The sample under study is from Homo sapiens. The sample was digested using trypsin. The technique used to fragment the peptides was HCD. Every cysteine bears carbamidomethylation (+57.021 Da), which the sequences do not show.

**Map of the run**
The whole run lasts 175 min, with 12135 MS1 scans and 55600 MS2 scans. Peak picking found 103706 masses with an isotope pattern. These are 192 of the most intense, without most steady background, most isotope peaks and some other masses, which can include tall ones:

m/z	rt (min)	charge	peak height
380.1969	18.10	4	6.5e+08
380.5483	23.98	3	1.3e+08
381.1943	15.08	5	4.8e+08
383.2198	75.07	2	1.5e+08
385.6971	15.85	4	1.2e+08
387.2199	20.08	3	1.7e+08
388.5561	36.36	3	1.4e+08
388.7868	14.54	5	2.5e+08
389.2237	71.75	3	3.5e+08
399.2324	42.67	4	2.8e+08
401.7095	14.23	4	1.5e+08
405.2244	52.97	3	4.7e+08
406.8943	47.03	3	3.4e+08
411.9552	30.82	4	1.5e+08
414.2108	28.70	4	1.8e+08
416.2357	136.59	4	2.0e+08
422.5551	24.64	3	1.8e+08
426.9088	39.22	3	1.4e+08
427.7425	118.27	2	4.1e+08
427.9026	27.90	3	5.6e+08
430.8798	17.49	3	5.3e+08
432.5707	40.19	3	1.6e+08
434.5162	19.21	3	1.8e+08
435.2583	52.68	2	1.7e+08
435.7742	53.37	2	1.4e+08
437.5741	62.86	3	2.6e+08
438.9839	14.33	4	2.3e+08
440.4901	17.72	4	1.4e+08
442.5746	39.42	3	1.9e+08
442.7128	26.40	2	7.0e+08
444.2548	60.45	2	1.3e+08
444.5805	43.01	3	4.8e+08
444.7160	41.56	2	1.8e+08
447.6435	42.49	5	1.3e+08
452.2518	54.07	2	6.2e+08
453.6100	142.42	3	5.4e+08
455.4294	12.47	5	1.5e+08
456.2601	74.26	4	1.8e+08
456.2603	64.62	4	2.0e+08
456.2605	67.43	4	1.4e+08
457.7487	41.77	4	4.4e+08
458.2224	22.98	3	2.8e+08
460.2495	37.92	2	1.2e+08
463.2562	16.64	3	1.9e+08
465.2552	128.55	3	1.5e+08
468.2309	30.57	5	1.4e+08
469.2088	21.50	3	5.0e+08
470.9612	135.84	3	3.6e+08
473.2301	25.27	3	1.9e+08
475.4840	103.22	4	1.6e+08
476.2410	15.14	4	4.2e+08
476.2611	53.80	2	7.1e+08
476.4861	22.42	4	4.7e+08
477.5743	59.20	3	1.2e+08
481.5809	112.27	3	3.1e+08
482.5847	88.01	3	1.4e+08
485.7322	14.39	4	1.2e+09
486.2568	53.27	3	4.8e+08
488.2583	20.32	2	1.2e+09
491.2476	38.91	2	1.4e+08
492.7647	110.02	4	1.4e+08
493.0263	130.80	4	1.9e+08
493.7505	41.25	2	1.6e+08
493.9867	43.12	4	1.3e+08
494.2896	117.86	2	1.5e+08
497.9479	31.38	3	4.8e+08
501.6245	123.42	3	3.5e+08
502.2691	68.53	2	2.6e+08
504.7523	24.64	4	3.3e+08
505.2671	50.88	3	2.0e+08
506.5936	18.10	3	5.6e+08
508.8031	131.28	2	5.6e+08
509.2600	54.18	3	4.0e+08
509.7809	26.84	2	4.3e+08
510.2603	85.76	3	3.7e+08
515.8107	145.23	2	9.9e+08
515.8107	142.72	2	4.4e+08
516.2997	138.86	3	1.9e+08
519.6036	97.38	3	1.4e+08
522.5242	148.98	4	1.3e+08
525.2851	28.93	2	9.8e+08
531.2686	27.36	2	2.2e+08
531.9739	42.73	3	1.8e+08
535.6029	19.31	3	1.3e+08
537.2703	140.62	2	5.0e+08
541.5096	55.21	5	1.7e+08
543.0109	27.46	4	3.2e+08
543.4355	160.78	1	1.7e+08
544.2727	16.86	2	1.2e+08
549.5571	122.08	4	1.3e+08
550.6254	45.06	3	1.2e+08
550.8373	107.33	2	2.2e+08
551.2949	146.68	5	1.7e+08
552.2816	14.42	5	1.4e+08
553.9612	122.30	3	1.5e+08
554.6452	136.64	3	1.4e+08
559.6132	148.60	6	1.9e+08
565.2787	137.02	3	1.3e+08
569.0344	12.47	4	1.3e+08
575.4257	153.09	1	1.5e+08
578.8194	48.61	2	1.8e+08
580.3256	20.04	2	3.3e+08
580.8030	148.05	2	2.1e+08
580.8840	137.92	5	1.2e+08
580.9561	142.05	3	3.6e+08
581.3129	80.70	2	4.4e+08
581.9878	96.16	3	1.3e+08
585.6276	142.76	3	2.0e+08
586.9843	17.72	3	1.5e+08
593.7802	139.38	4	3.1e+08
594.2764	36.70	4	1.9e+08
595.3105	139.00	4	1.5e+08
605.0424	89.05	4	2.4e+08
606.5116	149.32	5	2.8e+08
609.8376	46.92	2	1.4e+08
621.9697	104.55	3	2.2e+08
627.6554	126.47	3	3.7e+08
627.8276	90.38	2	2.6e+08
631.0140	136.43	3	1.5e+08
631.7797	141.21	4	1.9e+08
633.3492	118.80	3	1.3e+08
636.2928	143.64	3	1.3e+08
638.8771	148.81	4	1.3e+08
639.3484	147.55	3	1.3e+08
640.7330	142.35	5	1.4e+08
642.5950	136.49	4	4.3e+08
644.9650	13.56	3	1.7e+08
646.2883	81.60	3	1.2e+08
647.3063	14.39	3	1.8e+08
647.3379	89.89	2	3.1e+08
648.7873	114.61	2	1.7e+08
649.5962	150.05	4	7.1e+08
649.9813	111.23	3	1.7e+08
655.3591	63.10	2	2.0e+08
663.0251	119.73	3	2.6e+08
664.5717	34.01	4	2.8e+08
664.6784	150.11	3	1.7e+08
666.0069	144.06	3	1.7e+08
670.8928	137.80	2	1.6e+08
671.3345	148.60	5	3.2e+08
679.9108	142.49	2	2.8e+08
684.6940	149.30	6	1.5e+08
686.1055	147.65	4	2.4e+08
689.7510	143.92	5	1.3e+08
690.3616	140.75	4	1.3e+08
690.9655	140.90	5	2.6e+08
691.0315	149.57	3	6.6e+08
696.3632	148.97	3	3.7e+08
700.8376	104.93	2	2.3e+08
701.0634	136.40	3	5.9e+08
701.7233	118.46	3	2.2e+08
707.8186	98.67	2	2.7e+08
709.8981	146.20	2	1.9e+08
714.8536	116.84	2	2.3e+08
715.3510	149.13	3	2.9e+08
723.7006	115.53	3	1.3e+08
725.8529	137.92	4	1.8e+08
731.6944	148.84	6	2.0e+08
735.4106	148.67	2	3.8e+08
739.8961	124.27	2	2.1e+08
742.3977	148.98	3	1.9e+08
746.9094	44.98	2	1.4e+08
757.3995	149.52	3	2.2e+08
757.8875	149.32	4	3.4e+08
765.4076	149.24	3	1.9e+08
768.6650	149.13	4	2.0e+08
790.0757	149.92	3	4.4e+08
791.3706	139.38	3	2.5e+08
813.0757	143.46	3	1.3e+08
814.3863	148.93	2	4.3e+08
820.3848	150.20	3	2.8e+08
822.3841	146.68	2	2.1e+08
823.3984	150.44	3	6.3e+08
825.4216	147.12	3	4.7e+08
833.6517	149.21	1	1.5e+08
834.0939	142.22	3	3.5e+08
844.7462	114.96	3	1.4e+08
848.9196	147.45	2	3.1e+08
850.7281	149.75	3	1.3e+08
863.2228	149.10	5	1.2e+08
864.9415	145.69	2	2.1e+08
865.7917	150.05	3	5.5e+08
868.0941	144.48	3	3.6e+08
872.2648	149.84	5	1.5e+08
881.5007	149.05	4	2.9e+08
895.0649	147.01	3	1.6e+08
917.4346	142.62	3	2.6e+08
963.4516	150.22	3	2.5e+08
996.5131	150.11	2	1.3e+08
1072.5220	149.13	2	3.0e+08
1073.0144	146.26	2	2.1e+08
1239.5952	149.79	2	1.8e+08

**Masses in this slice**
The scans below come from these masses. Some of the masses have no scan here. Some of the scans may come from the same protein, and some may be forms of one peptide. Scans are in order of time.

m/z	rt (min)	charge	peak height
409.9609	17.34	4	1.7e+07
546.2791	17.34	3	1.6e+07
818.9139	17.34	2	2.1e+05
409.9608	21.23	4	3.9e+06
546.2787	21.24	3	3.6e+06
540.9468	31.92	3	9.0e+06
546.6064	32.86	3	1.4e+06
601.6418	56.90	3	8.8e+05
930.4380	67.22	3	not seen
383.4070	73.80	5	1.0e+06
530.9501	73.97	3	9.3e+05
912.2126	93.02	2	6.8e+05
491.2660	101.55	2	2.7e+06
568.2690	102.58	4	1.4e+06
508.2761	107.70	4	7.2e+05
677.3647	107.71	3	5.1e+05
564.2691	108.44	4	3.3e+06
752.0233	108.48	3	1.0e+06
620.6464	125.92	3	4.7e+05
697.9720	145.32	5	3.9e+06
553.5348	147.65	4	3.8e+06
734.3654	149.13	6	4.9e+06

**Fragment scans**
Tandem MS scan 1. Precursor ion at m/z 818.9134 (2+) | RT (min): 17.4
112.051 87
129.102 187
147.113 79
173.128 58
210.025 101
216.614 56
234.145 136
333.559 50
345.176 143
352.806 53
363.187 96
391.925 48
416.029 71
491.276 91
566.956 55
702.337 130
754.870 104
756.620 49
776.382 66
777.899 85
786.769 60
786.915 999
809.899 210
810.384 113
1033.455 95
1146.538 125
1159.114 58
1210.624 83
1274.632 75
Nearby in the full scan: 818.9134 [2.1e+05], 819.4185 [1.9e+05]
Peak annotations: y1 147.113, y2 234.145, y3 363.187, y4 491.276, b9 1033.455, b10 1146.538, b11 1274.632, b12++ 702.337, y1-H2O 129.102, y3-H2O 345.176, a2 173.128, precursor-CH4SO++ 786.915, precursor-H2O++ 809.899, precursor-NH3++ 810.384
Call: TVEM(+15.99)RDGEVIKESK
Certainty: 0.90

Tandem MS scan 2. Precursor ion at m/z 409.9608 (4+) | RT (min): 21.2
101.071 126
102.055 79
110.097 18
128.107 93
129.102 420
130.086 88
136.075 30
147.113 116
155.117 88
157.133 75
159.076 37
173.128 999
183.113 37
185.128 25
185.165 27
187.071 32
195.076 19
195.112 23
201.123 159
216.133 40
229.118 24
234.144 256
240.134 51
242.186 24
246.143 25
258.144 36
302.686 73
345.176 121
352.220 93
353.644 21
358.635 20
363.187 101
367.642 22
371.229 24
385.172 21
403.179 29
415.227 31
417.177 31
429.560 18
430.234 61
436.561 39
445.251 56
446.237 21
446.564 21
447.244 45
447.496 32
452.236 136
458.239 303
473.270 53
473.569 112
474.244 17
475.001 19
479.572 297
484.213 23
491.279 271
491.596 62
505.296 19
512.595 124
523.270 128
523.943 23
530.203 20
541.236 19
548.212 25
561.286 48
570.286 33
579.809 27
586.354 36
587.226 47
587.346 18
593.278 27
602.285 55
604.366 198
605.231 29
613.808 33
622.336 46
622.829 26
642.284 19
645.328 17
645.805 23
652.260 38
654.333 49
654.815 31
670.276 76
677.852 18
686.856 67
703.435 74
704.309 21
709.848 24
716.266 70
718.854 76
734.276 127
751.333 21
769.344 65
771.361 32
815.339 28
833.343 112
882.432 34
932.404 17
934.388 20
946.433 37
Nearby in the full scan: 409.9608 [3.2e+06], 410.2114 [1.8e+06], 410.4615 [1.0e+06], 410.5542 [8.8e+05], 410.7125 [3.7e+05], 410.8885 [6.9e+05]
Same neutral mass as scan 1, at another charge, but 4 min later. Shared peaks include that scan's y1, y2, y3 and y4.
Peak annotations: y1 147.113, y2 234.144, y3 363.187, y4 491.279, y4++ 246.143, y5 604.366, y5++ 302.686, y6 703.435, y6++ 352.220, y8++ 445.251, y11++ 654.333, y11+++ 436.561, y12++ 718.854, y12+++ 479.572, y13+++ 512.595, b2 201.123, b7++ 403.179, b8 934.388, y1-H2O 129.102, y1-NH3 130.086, y2-H2O 216.133, y3-H2O 345.176, y4-H2O 473.270, y5-H2O 586.354, y11-CH4SO++ 622.336, y11-H2O++ 645.328, y12-CH4SO++ 686.856, y12-H2O++ 709.848, b2-H2O 183.113, a2 173.128, internal-GE-CO 159.076, internal-GE 187.071, internal-VE 229.118, internal-KE-H2O 240.134, internal-IK 242.186, internal-KE 258.144, internal-IKE 371.229, internal-EM(+15.99)RD 548.212, imm. E 102.055
Call: TVEM(+15.99)RDGEVIKESK
Certainty: 0.99

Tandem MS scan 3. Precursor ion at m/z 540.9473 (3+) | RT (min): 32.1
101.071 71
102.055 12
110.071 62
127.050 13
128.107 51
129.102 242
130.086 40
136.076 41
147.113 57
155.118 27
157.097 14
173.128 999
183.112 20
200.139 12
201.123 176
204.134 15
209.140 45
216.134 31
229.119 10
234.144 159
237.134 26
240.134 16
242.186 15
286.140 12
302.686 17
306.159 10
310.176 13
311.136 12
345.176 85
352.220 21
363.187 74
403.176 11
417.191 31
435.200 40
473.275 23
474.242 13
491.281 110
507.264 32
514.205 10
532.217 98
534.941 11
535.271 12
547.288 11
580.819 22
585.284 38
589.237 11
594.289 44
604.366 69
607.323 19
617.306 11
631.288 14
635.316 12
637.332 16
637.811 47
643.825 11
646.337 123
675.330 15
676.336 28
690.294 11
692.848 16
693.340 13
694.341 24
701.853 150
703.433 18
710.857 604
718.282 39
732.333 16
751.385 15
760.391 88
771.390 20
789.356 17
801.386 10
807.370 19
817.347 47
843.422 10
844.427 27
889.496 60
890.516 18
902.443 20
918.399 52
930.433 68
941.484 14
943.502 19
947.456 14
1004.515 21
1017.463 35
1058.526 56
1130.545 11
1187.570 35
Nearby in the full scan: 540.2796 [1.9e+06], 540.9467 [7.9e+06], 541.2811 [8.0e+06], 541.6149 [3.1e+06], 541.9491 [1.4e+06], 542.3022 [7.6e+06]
Relative to scan 1, the neutral mass is about 15.99 Da lighter. Shared peaks include that scan's y1, y2, y3 and y4. Shifted by that mass, divided by the ion's charge: that scan's b9 to 1017.463, b10 to 1130.545, b12++ to 694.341.
Peak annotations: y1 147.113, y2 234.144, y3 363.187, y4 491.281, y5 604.366, y5++ 302.686, y6 703.433, y6++ 352.220, y8 889.496, y9 1004.515, y10++ 580.819, y11++ 646.337, y12++ 710.857, y12+++ 474.242, y13++ 760.391, y13+++ 507.264, b2 201.123, b5 617.306, b6 732.333, b7 789.356, b8 918.399, b9 1017.463, b10 1130.545, b12++ 694.341, y1-H2O 129.102, y1-NH3 130.086, y2-H2O 216.134, y3-H2O 345.176, y4-H2O 473.275, y11-H2O++ 637.332, y12-H2O++ 701.853, y13-H2O++ 751.385, b2-H2O 183.112, a2 173.128, precursor-H2O+++ 534.941, precursor-NH3+++ 535.271, internal-VE 229.119, internal-IK 242.186, internal-GEV 286.140, internal-MRD 403.176, internal-EMR 417.191, internal-EMRD 532.217, imm. E 102.055
Call: TVEMRDGEVIKESK
Certainty: 0.99

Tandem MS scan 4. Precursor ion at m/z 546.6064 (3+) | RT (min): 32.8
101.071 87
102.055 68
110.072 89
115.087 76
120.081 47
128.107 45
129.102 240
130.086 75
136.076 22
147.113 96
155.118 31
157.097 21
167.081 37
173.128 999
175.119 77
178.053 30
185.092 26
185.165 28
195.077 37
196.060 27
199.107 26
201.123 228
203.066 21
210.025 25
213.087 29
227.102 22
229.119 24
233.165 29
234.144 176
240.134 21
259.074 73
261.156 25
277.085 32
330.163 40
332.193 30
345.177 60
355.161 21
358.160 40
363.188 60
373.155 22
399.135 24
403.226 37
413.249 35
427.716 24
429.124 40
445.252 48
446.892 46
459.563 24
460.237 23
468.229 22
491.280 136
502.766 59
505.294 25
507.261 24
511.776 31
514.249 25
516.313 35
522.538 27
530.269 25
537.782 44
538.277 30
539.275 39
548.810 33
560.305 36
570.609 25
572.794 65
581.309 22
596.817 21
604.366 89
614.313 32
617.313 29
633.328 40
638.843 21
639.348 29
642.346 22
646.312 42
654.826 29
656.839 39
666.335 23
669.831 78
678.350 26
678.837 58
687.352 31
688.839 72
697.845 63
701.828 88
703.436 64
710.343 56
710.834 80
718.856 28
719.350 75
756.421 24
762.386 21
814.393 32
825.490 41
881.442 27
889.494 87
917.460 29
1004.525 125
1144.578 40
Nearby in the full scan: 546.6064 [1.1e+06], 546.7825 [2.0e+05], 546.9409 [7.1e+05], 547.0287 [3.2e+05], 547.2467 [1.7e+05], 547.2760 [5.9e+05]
Compared with scan 2, this peptide measures about 0.98 Da heavier. Recurring here: scan 2's b2, y1, y2, y3, y4, y5, y6 and y8++. Shifted by that mass, divided by the ion's charge: scan 2's y11++ to 654.826, y12++ to 719.350.
Peak annotations: y1 147.113, y2 234.144, y3 363.188, y4 491.280, y5 604.366, y6 703.436, y8 889.494, y8++ 445.252, y9 1004.525, y9++ 502.766, y10++ 581.309, y11++ 654.826, y12++ 719.350, b2 201.123, b3 330.163, y1-H2O 129.102, y1-NH3 130.086, y3-H2O 345.177, y10-NH3 1144.578, y10-NH3++ 572.794, y11-NH3++ 646.312, y12-CH4SO++ 687.352, y12-H2O++ 710.343, y12-NH3++ 710.834, a2 173.128, internal-VE 229.119, internal-EM(+15.99)-H2O 259.074, internal-EM(+15.99) 277.085, imm. E 102.055
Call: TVEM(+15.99)R(+0.98)DGEVIKESK
Certainty: 0.90

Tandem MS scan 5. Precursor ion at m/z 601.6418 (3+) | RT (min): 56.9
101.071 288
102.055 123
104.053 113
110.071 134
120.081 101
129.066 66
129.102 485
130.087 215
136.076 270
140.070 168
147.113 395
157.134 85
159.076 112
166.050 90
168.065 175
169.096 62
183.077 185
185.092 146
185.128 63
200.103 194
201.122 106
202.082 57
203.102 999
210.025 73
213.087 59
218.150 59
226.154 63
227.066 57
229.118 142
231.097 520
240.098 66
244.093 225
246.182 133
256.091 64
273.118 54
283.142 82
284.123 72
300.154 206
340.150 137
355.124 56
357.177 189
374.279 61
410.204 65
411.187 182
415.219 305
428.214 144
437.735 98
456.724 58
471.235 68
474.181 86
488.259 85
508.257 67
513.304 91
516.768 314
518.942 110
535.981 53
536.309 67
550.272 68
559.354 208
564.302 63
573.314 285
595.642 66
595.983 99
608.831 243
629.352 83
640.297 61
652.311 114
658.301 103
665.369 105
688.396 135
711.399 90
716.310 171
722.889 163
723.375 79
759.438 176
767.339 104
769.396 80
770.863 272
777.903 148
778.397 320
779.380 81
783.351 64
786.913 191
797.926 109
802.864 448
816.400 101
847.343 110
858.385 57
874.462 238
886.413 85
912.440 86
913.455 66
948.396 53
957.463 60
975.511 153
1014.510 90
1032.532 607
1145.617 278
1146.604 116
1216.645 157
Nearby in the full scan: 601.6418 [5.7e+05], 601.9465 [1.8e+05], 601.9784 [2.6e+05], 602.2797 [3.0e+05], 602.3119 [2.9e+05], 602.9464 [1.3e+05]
Peak annotations: y1 147.113, y2 246.182, y3 374.279, y5 559.354, y6 688.396, y7 759.438, y8 874.462, y8++ 437.735, y9 975.511, y9++ 488.259, y10 1032.532, y10++ 516.768, y11 1145.617, y11++ 573.314, y12 1216.645, y12++ 608.831, y13++ 665.369, y14++ 722.889, y15++ 786.913, b2 231.097, b4 474.181, b6 658.301, b15++ 779.380, y1-H2O 129.102, y1-NH3 130.087, y10-H2O 1014.510, y10-NH3++ 508.257, y11-H2O++ 564.302, y15-H2O++ 777.903, y15-NH3++ 778.397, b2-H2O 213.087, b6-H2O 640.297, b9-NH3 912.440, b15-NH3++ 770.863, a2 203.102, precursor-H2O+++ 595.642, internal-LA-CO 157.134, internal-GT 159.076, internal-LA 185.128, internal-DL-CO 201.122, internal-DL 229.118, internal-QD 244.093, internal-DLA 300.154, internal-QDL 357.177, internal-QDLA 428.214, imm. Q 101.071, imm. E 102.055
Call: TEQDLALGTDAEGQKVK
Certainty: 0.99

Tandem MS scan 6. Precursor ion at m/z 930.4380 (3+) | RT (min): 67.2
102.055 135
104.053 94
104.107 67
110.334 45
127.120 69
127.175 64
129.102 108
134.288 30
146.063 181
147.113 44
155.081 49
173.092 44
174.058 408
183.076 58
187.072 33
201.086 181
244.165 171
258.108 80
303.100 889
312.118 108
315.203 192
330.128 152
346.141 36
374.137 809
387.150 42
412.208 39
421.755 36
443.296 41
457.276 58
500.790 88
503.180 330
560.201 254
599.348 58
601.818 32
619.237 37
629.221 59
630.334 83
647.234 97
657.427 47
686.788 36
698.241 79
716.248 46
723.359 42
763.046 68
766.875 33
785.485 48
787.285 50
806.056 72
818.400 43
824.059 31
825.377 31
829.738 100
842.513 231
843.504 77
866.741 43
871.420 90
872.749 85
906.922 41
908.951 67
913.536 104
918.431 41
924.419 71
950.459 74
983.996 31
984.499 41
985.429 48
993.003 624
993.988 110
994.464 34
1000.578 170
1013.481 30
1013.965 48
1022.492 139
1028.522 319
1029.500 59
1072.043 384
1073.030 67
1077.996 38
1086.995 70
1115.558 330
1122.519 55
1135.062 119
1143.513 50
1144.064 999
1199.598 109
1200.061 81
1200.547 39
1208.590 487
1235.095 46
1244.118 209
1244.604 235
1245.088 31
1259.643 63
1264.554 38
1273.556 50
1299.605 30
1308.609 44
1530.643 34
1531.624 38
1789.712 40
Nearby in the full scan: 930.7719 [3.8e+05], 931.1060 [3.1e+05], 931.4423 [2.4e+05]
Peak annotations: y1 147.113, y2 244.165, y3 315.203, y4 443.296, y6 657.427, y8 785.485, y9 842.513, y9++ 421.755, y10 913.536, y10++ 457.276, y11 1000.578, y11++ 500.790, y13++ 601.818, y14 1259.643, y14++ 630.334, y16++ 723.359, y17++ 766.875, y20++ 908.951, y22++ 993.003, y23++ 1028.522, y24++ 1072.043, y25++ 1115.558, y26++ 1144.064, y27++ 1208.590, y27+++ 806.056, y28++ 1244.118, y28+++ 829.738, y29++ 1308.609, y29+++ 872.749, b1 174.058, b2 303.100, b3 374.137, b4 503.180, b5 560.201, b6 647.234, b12 1200.547, b16 1530.643, b19 1789.712, b28++ 1273.556, y1-H2O 129.102, y22-H2O++ 983.996, y22-NH3++ 984.499, y26-H2O++ 1135.062, y27-H2O++ 1199.598, y27-NH3++ 1200.061, y28-H2O++ 1235.095, y29-H2O++ 1299.605, b6-H2O 629.221, b7-H2O 716.248, b8-H2O 787.285, b28-H2O++ 1264.554, a1 146.063, a3 346.141, a6 619.237, precursor-H2O+++ 924.419, internal-AT-H2O 155.081, internal-AT 173.092, internal-EA-H2O 183.076, internal-EG 187.072, internal-EA 201.086, internal-AEG 258.108, internal-EAE-H2O 312.118, internal-EAE 330.128, internal-EAEG 387.150, imm. E 102.055, imm. M 104.053
Call: (+42.01)-MEAEGSSAPARAGSGEGSDSAGGATLKAPK
Certainty: 0.99

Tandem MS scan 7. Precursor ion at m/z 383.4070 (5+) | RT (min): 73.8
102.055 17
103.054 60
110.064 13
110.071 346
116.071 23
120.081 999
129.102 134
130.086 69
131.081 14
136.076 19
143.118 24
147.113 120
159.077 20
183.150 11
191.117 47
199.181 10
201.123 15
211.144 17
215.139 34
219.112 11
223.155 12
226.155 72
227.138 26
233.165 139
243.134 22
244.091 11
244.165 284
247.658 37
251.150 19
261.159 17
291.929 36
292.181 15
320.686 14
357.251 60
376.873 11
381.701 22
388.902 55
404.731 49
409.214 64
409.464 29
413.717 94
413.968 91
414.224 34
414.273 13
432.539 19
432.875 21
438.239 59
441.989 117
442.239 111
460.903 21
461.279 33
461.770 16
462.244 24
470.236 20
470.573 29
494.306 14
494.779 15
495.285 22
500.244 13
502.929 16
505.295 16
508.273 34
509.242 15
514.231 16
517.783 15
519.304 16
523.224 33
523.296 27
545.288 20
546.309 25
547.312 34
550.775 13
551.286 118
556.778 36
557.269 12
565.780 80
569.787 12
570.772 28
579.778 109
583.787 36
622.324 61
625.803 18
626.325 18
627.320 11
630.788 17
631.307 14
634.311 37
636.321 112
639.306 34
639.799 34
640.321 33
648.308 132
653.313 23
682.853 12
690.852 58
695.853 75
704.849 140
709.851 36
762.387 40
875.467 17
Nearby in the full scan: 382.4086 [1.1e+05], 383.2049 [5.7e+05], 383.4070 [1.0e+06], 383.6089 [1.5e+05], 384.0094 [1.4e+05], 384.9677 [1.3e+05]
Peak annotations: y1 147.113, y2 244.165, y3 357.251, y4 494.306, y4++ 247.658, y10+++ 388.902, y13+++ 508.273, y14+++ 551.286, b2 261.159, b11++ 653.313, b12++ 709.851, y1-H2O 129.102, y1-NH3 130.086, y2-H2O 226.155, y2-NH3 227.138, a2 233.165, internal-SA-CO 131.081, internal-SA 159.077, internal-LP-CO 183.150, internal-SL 201.123, internal-LP 211.144, internal-LE-CO 215.139, internal-LH-CO 223.155, internal-LE 243.134, internal-EN 244.091, internal-LH 251.150, imm. E 102.055, imm. H 110.071, imm. F 120.081
Call: FLENEDRRSASLHLPK selected as M+1
Certainty: 0.99

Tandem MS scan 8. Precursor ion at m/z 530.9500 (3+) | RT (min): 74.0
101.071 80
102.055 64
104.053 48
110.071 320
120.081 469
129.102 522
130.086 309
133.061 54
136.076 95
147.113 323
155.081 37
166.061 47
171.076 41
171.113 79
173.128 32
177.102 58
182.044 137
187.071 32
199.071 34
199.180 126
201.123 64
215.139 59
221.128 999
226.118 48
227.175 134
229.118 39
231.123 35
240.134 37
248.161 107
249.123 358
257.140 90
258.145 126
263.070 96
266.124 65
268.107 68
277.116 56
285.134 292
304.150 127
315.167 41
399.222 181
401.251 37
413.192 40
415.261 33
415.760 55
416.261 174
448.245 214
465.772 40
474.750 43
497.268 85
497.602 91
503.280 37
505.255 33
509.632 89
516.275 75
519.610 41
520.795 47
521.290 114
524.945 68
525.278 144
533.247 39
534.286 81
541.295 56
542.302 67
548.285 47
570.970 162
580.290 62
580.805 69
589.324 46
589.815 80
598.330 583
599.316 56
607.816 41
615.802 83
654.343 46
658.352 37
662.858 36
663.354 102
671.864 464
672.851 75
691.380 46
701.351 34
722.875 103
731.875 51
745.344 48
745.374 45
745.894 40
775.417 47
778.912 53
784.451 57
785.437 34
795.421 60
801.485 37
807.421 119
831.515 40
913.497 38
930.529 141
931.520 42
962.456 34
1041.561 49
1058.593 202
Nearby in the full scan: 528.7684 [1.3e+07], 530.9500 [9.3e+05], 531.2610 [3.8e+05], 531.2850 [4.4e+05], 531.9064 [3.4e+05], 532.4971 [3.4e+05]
Peak annotations: y1 147.113, y2 248.161, y7 801.485, y7++ 401.251, y8 930.529, y8++ 465.772, y9 1058.593, y10++ 598.330, y10+++ 399.222, y11++ 671.864, y11+++ 448.245, y12+++ 497.268, b2 249.123, b4 533.247, b9++ 580.290, b10++ 615.802, b12++ 722.875, y1-H2O 129.102, y1-NH3 130.086, y4-NH3 415.261, y8-NH3 913.497, y9-NH3 1041.561, y9-H2O++ 520.795, y9-NH3++ 521.290, y10-H2O++ 589.324, y10-NH3++ 589.815, y11-H2O++ 662.858, a2 221.128, a4 505.255, precursor-H2O+++ 524.945, precursor-NH3+++ 525.278, internal-LT 215.139, internal-FH-CO 257.140, internal-HQ 266.124, internal-FH 285.134, internal-FHQ 413.192, imm. Q 101.071, imm. E 102.055, imm. H 110.071, imm. F 120.081, y12+++ isotope 497.602
Call: TFFHQENVRALTK
Certainty: 0.99

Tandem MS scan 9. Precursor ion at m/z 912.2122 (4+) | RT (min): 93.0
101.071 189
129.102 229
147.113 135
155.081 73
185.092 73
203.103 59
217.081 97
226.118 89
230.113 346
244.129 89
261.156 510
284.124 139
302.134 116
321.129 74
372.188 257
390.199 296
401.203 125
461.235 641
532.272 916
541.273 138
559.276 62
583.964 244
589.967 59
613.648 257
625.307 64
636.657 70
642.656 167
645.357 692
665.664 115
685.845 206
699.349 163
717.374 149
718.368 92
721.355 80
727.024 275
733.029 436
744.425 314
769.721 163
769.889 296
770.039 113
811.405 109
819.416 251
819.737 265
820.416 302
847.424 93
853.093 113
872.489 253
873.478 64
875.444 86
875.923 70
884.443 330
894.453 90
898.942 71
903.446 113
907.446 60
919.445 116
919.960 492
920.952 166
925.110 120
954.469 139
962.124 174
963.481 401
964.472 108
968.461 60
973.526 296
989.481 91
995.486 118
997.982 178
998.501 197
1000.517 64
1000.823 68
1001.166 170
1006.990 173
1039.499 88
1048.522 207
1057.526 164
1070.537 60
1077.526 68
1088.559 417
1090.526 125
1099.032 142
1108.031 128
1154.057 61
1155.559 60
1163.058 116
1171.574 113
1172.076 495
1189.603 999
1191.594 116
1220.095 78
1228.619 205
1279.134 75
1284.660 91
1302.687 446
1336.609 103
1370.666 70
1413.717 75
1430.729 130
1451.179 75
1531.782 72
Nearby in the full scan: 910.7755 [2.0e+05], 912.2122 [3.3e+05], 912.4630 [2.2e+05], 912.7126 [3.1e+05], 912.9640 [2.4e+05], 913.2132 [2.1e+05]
Peak annotations: y1 147.113, y2 261.156, y3 390.199, y4 461.235, y5 532.272, y6 645.357, y7 744.425, y8 872.489, y9 973.526, y10 1088.559, y11 1189.603, y12 1302.687, y13 1430.729, y14 1531.782, b3 302.134, b4 401.203, b7 717.374, b13 1370.666, b13++ 685.845, b15++ 769.889, b16++ 820.416, b17++ 884.443, b17+++ 589.967, b18++ 919.960, b18+++ 613.648, b19++ 963.481, b19+++ 642.656, b20++ 1006.990, b21++ 1057.526, b22++ 1108.031, b23++ 1172.076, b24++ 1228.619, b24+++ 819.416, b25++ 1279.134, b25+++ 853.093, b27+++ 925.110, b28++ 1451.179, b29+++ 1000.823, y1-H2O 129.102, y2-NH3 244.129, y3-H2O 372.188, y10-H2O 1070.537, y11-H2O 1171.574, y12-H2O 1284.660, y13-NH3 1413.717, b2-H2O 155.081, b3-H2O 284.124, b16-H2O++ 811.405, b17-H2O++ 875.444, b17-NH3++ 875.923, b19-H2O++ 954.469, b20-H2O++ 997.982, b20-NH3++ 998.501, b21-H2O++ 1048.522, b22-H2O++ 1099.032, b23-H2O++ 1163.058, b24-NH3++ 1220.095, precursor-H2O++++ 907.446, internal-TT-H2O 185.092, internal-TT 203.103, internal-TD 217.081, internal-TQ 230.113, imm. Q 101.071, b29+++ isotope 1001.166
Call: ATEVSKTPEAREAPATQASSTTQLTDTQVLAAENK selected as M+1
Certainty: 0.99

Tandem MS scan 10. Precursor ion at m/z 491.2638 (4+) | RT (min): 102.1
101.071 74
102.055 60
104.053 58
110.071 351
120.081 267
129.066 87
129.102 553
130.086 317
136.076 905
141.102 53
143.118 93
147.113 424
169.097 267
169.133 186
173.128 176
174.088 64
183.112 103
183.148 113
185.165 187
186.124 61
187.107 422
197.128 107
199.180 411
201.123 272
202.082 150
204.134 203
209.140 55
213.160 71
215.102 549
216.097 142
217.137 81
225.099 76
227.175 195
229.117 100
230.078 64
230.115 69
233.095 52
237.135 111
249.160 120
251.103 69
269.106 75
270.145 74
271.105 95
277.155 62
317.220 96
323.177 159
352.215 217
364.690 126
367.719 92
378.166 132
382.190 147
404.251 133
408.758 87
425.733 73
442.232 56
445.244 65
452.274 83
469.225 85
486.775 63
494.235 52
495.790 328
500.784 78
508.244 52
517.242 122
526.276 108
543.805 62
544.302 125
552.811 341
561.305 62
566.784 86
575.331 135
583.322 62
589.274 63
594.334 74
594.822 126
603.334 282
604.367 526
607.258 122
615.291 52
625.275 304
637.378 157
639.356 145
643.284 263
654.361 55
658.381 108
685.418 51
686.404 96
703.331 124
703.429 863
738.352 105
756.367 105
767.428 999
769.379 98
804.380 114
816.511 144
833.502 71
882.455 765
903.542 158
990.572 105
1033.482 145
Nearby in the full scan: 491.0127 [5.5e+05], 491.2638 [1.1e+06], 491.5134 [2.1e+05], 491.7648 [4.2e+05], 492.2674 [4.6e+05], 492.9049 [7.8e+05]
Peak annotations: y1 147.113, y6 703.429, y6++ 352.215, y7 816.511, y7++ 408.758, y8 903.542, y8++ 452.274, y9 990.572, y9++ 495.790, y10++ 552.811, y11++ 603.334, b3 382.190, b4 469.225, b6 643.284, b7 756.367, y1-H2O 129.102, y1-NH3 130.086, y6-NH3 686.404, y10-H2O++ 543.805, y10-NH3++ 544.302, y11-H2O++ 594.334, y11-NH3++ 594.822, b6-H2O 625.275, a2 217.137, a6 615.291, imm. M 104.053, imm. H 110.071, imm. F 120.081
Call: LMHSSSLTNSSIPRFGVK selected as M+1
Certainty: 0.98

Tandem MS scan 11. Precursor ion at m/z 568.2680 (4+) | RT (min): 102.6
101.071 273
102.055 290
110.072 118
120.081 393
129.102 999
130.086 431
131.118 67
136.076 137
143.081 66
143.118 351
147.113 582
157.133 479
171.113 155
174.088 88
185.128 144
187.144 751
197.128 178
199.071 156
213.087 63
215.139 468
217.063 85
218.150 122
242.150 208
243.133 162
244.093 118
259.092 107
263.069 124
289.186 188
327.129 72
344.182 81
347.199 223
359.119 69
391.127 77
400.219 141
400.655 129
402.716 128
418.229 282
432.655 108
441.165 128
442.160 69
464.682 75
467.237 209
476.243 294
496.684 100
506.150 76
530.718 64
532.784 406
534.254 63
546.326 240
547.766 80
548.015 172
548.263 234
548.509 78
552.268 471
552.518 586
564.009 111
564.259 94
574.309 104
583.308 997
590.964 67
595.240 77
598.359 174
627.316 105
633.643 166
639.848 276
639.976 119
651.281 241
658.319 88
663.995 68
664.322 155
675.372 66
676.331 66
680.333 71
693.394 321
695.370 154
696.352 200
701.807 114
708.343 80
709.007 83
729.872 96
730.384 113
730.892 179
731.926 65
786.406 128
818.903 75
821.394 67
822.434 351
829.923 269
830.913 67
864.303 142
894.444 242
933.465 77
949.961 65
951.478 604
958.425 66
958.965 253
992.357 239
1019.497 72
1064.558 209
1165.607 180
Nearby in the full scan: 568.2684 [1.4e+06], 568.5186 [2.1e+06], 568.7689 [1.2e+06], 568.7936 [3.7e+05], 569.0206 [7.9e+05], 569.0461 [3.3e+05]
Peak annotations: y1 147.113, y2 218.150, y3 289.186, y4 418.229, y5 546.326, y6 693.394, y6++ 347.199, y7 822.434, y8 951.478, y8++ 476.243, y9 1064.558, y9++ 532.784, y10 1165.607, y10++ 583.308, y11++ 639.848, y14++ 818.903, y16+++ 627.316, y18+++ 708.343, b2 263.069, b3 391.127, b4 506.150, b7 864.303, b7++ 432.655, b8 992.357, b8++ 496.684, y1-H2O 129.102, y1-NH3 130.086, y4-H2O 400.219, y7-H2O++ 402.716, y8-H2O 933.465, y8-H2O++ 467.237, y12-NH3++ 695.370, b2-CH4SO 199.071, b3-CH4SO 327.129, b4-CH4SO 442.160, b10-NH3++ 595.240, b11-H2O++ 651.281, precursor-CH4SO++++ 552.268, precursor-NH3++++ 564.009, internal-AA 143.081, internal-IT-CO 187.144, internal-IT-H2O 197.128, internal-IT 215.139, internal-QI 242.150, internal-LE 243.133, internal-DQ 244.093, internal-EE 259.092, internal-TLE 344.182, internal-DQD 359.119, internal-EEFK 534.254, imm. Q 101.071, imm. E 102.055, imm. F 120.081, precursor-CH4SO++++ isotope 552.518, precursor-NH3++++ isotope 564.259
Call: M(+15.99)DQDKDDQITLEEFKEAAK
Certainty: 0.99

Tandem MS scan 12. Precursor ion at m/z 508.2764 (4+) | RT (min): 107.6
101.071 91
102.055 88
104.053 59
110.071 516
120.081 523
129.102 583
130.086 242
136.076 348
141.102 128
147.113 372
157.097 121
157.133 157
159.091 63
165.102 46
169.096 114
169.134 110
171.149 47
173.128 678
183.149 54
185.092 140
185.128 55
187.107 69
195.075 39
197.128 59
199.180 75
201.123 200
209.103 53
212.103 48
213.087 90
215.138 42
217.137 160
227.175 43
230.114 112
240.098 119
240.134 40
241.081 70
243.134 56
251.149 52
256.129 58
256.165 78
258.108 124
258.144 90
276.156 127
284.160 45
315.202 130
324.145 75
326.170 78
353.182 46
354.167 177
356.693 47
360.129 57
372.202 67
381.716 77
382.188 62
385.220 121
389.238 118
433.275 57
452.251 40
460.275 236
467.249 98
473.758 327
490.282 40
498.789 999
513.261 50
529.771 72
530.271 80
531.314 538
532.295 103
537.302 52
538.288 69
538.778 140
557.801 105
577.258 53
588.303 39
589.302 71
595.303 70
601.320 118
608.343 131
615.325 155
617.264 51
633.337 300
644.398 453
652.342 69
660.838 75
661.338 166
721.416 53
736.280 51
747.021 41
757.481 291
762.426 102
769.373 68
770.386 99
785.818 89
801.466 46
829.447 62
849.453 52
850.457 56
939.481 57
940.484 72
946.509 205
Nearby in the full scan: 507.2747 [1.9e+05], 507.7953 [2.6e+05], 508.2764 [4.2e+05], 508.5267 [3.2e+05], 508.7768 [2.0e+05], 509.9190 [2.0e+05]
Peak annotations: y1 147.113, y7 762.426, y7++ 381.716, y8 849.453, y9 946.509, y9++ 473.758, y11++ 557.801, y11+++ 372.202, y12++ 601.320, b3 385.220, b4 532.295, b5 633.337, b7 829.447, y1-H2O 129.102, y1-NH3 130.086, y2-NH3 187.107, b5-H2O 615.325, b6-H2O++ 356.693, a7 801.466, internal-SPA 256.129, internal-PVS 284.160, internal-SPAP 353.182, internal-PVSPA 452.251, imm. F 120.081, y8 isotope 850.457
Call: RIDFTPVSPAPSPTRGFGK
Certainty: 0.99
Likely interfering peptide: QEILAALEK/2 at m/z 507.80, with b2 258.108, y2 276.156, y3 389.238, y4 460.275, y5 531.314, y6 644.398, y7 757.481

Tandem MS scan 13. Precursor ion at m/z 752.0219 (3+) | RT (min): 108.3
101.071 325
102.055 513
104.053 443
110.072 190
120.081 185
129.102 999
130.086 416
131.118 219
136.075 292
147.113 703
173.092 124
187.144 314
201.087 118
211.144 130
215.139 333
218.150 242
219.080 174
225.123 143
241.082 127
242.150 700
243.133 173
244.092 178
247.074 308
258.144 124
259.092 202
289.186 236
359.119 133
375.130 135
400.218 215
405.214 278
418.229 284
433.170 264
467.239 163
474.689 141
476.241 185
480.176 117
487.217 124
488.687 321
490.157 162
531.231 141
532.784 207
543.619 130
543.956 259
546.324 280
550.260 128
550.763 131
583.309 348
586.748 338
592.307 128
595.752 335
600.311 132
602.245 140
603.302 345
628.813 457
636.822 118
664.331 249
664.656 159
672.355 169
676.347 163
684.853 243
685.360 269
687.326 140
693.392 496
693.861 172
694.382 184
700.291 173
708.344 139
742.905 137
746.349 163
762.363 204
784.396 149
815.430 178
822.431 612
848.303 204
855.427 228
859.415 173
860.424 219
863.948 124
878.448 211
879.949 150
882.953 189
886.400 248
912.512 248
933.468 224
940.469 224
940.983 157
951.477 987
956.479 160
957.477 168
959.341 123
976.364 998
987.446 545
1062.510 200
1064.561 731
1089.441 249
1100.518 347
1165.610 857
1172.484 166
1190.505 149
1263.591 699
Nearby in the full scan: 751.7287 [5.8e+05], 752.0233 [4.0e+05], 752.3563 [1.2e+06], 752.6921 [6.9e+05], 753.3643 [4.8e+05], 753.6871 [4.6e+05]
Relative to scan 11, the neutral mass is about 16.00 Da lighter. The peaks in common include scan 11's y7, y8, y8++, y9, y9++, y10, y10++ and y18+++. Shifted by that mass: scan 11's b2 to 247.074, b3 to 375.130, b4 to 490.157, b7 to 848.303, b8 to 976.364.
Peak annotations: y1 147.113, y2 218.150, y3 289.186, y4 418.229, y5 546.324, y6 693.392, y7 822.431, y8 951.477, y8++ 476.241, y9 1064.561, y9++ 532.784, y10 1165.610, y10++ 583.309, y15++ 882.953, y16++ 940.469, y18+++ 708.344, b2 247.074, b3 375.130, b4 490.157, b7 848.303, b8 976.364, b8++ 488.687, b9 1089.441, b10 1190.505, b10++ 595.752, y1-H2O 129.102, y1-NH3 130.086, y4-H2O 400.218, y8-H2O 933.468, y8-H2O++ 467.239, b8-NH3 959.341, b8-NH3++ 480.176, b10-H2O 1172.484, b10-H2O++ 586.748, a2 219.080, precursor-NH3+++ 746.349, internal-EA-CO 173.092, internal-IT-CO 187.144, internal-EA 201.087, internal-IT 215.139, internal-LE-H2O 225.123, internal-EE-H2O 241.082, internal-QI 242.150, internal-LE 243.133, internal-DQ 244.092, internal-KE 258.144, internal-EE 259.092, internal-DQD 359.119, internal-EFK 405.214, internal-DQDK 487.217, imm. Q 101.071, imm. E 102.055, imm. M 104.053, imm. F 120.081
Call: MDQDKDDQITLEEFKEAAK
Certainty: 0.99

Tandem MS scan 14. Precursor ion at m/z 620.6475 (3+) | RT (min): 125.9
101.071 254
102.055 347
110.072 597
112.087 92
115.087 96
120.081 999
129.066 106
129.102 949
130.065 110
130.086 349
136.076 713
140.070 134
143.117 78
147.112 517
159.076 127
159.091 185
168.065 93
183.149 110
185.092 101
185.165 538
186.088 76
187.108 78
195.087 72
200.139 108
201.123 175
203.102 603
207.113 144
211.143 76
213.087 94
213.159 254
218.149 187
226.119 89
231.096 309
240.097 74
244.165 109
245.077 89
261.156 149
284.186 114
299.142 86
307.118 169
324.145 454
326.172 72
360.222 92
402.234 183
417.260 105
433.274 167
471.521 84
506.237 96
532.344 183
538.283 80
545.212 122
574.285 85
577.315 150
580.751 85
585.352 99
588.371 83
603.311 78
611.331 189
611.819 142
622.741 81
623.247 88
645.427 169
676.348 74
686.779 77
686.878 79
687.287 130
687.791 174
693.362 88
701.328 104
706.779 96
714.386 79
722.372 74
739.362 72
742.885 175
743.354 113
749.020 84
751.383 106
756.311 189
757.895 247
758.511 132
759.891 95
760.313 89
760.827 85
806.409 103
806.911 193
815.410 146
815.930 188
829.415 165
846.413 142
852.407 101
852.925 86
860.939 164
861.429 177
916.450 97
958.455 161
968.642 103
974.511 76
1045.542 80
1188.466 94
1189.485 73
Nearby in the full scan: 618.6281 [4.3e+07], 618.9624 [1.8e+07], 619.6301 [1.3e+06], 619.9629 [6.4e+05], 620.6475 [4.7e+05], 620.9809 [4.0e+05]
Peak annotations: y1 147.112, y2 261.156, y3 360.222, y7 846.413, y8 974.511, y9 1045.542, y12++ 686.878, y13++ 751.383, y14++ 815.410, b2 231.096, y1-H2O 129.102, y1-NH3 130.086, y13-NH3++ 742.885, y14-H2O++ 806.409, y14-NH3++ 806.911, b2-H2O 213.087, a2 203.102, imm. Q 101.071, imm. E 102.055
Call: TEQEDVLAKELEDVNK
Certainty: 0.99

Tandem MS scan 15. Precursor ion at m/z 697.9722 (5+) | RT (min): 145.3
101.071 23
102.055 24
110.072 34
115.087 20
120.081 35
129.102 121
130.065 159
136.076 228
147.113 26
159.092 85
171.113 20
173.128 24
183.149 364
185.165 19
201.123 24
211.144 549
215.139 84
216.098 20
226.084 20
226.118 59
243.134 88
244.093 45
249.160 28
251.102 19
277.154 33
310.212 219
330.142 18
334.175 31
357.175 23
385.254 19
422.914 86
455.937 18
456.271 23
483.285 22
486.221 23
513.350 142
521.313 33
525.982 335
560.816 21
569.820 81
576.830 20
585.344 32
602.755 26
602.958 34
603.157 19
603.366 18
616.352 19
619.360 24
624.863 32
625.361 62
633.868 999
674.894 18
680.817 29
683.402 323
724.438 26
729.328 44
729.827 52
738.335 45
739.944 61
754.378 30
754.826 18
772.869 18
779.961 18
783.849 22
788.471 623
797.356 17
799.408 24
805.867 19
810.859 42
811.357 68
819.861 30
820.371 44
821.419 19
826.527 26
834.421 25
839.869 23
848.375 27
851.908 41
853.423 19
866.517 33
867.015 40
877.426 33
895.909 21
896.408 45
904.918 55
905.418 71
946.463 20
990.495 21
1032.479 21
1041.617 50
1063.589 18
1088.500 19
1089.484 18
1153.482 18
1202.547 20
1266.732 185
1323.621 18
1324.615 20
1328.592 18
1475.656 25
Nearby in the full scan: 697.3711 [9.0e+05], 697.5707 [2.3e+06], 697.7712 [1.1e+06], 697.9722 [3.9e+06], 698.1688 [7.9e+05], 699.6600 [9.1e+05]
Peak annotations: y1 147.113, y4 513.350, y7 826.527, y9 1041.617, y9++ 521.313, y10++ 585.344, y11 1266.732, y11++ 633.868, y11+++ 422.914, y12++ 683.402, y12+++ 455.937, y13++ 739.944, y14++ 788.471, y14+++ 525.982, y16++ 866.517, b2 243.134, b3 357.175, b4 486.221, b9 1088.500, b10 1202.547, b12 1475.656, b12++ 738.335, b13++ 819.861, b15++ 904.918, y1-H2O 129.102, y10-NH3++ 576.830, y11-H2O++ 624.863, y11-NH3++ 625.361, y12-NH3++ 674.894, y14-NH3++ 779.961, b12-H2O++ 729.328, b12-NH3++ 729.827, b13-H2O++ 810.859, b13-NH3++ 811.357, b15-H2O++ 895.909, b15-NH3++ 896.408, a2 215.139, internal-LG 171.113, internal-PI-CO 183.149, internal-PI 211.144, internal-QS 216.098, internal-EN-H2O 226.084, internal-PQ 226.118, internal-EN 244.093, internal-YL-CO 249.160, internal-SY 251.102, internal-YL 277.154, internal-VPI 310.212, internal-YLG 334.175, imm. Q 101.071, imm. E 102.055, imm. Y 136.076, imm. W 159.092, y12+++ isotope 456.271, y16++ isotope 867.015, b15++ isotope 905.418
Call: IENESDMIRNWSYLGVPIVPQSQQGKPLRK selected as M+3
Certainty: 0.99

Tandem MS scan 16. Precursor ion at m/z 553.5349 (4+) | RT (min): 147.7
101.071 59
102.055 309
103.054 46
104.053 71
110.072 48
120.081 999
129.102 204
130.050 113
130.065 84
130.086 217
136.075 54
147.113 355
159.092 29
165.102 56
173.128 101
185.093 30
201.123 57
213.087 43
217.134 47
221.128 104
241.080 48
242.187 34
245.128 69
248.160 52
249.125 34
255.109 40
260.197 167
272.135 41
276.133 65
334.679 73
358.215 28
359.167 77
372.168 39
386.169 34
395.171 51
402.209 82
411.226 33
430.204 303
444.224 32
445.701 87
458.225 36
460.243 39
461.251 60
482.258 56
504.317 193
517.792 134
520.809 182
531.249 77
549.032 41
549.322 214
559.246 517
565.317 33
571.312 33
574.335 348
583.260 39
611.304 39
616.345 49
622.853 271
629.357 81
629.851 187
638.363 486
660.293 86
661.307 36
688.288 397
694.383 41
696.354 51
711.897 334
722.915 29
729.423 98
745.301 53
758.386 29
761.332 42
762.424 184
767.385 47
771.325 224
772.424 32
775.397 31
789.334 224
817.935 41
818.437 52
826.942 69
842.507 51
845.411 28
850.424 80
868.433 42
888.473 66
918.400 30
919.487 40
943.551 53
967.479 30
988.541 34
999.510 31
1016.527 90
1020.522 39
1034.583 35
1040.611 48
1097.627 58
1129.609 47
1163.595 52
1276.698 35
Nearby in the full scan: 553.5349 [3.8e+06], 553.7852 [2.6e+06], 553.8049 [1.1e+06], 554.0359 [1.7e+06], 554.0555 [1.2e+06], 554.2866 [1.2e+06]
Peak annotations: y1 147.113, y2 260.197, y4 504.317, y8 1034.583, y8++ 517.792, y9++ 574.335, y10++ 638.363, y11++ 711.897, y12++ 762.424, y13++ 826.942, b2 272.135, b3 359.167, b4 430.204, b5 559.246, b6 688.288, b7 789.334, b7++ 395.171, y1-H2O 129.102, y1-NH3 130.086, y2-H2O 242.187, y10-H2O++ 629.357, y10-NH3++ 629.851, y13-H2O++ 817.935, y13-NH3++ 818.437, b2-NH3 255.109, b7-H2O 771.325, b7-H2O++ 386.169, b8-H2O 918.400, a4 402.209, a5 531.249, a6 660.293, precursor-H2O++++ 549.032, internal-LS-CO 173.128, internal-LS 201.123, internal-PF-CO 217.134, internal-TF-CO 221.128, internal-PF 245.128, internal-TF 249.125, internal-FQ 276.133, internal-PFI 358.215, imm. Q 101.071, imm. E 102.055, imm. F 120.081, imm. W 159.092
Call: DRSAEETFQLSRWTPFIK
Certainty: 0.99

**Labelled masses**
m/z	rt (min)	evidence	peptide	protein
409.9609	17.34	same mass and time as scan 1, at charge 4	TVEM(+15.99)RDGEVIKESK	GFAP
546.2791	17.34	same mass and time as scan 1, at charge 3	TVEM(+15.99)RDGEVIKESK	GFAP
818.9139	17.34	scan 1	TVEM(+15.99)RDGEVIKESK	GFAP
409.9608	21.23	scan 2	TVEM(+15.99)RDGEVIKESK	GFAP
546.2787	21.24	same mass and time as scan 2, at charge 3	TVEM(+15.99)RDGEVIKESK	GFAP
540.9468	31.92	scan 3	TVEMRDGEVIKESK	GFAP
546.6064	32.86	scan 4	TVEM(+15.99)R(+0.98)DGEVIKESK	GFAP
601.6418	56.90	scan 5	TEQDLALGTDAEGQKVK	STXBP3
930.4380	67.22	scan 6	(+42.01)-MEAEGSSAPARAGSGEGSDSAGGATLKAPK	PDE4D
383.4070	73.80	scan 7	FLENEDRRSASLHLPK selected as M+1	SERPINA1
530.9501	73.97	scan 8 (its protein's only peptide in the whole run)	TFFHQENVRALTK	LSG1 (rests on one peptide)
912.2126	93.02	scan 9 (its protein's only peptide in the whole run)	ATEVSKTPEAREAPATQASSTTQLTDTQVLAAENK selected as M+1	MAGED2 (rests on one peptide)
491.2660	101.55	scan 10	LMHSSSLTNSSIPRFGVK selected as M+1	PDE4D
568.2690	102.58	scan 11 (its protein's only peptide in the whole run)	M(+15.99)DQDKDDQITLEEFKEAAK	HPCAL4 (rests on one peptide)
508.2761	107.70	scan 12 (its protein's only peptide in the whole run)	RIDFTPVSPAPSPTRGFGK	PABIR2 (rests on one peptide)
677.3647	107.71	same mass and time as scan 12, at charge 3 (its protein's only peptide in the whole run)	RIDFTPVSPAPSPTRGFGK	PABIR2 (rests on one peptide)
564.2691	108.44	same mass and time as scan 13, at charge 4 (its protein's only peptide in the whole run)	MDQDKDDQITLEEFKEAAK	HPCAL4 (rests on one peptide)
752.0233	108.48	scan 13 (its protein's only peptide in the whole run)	MDQDKDDQITLEEFKEAAK	HPCAL4 (rests on one peptide)
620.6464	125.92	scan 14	TEQEDVLAKELEDVNK	PDE4D
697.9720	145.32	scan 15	IENESDMIRNWSYLGVPIVPQSQQGKPLRK selected as M+3	STXBP3
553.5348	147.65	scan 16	DRSAEETFQLSRWTPFIK	STXBP3
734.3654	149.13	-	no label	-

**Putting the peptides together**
- Scans 5, 15 and 16: 3 peptides of Syntaxin-binding protein 3 (STXBP3, O00186). These scans cover residues 368-384 and 432-479 of its 592 residues.
- Scans 6, 10 and 14: 3 peptides of 3',5'-cyclic-AMP phosphodiesterase 4D (PDE4D, Q08499). These scans cover residues 1-30 and 370-403 of its 809 residues.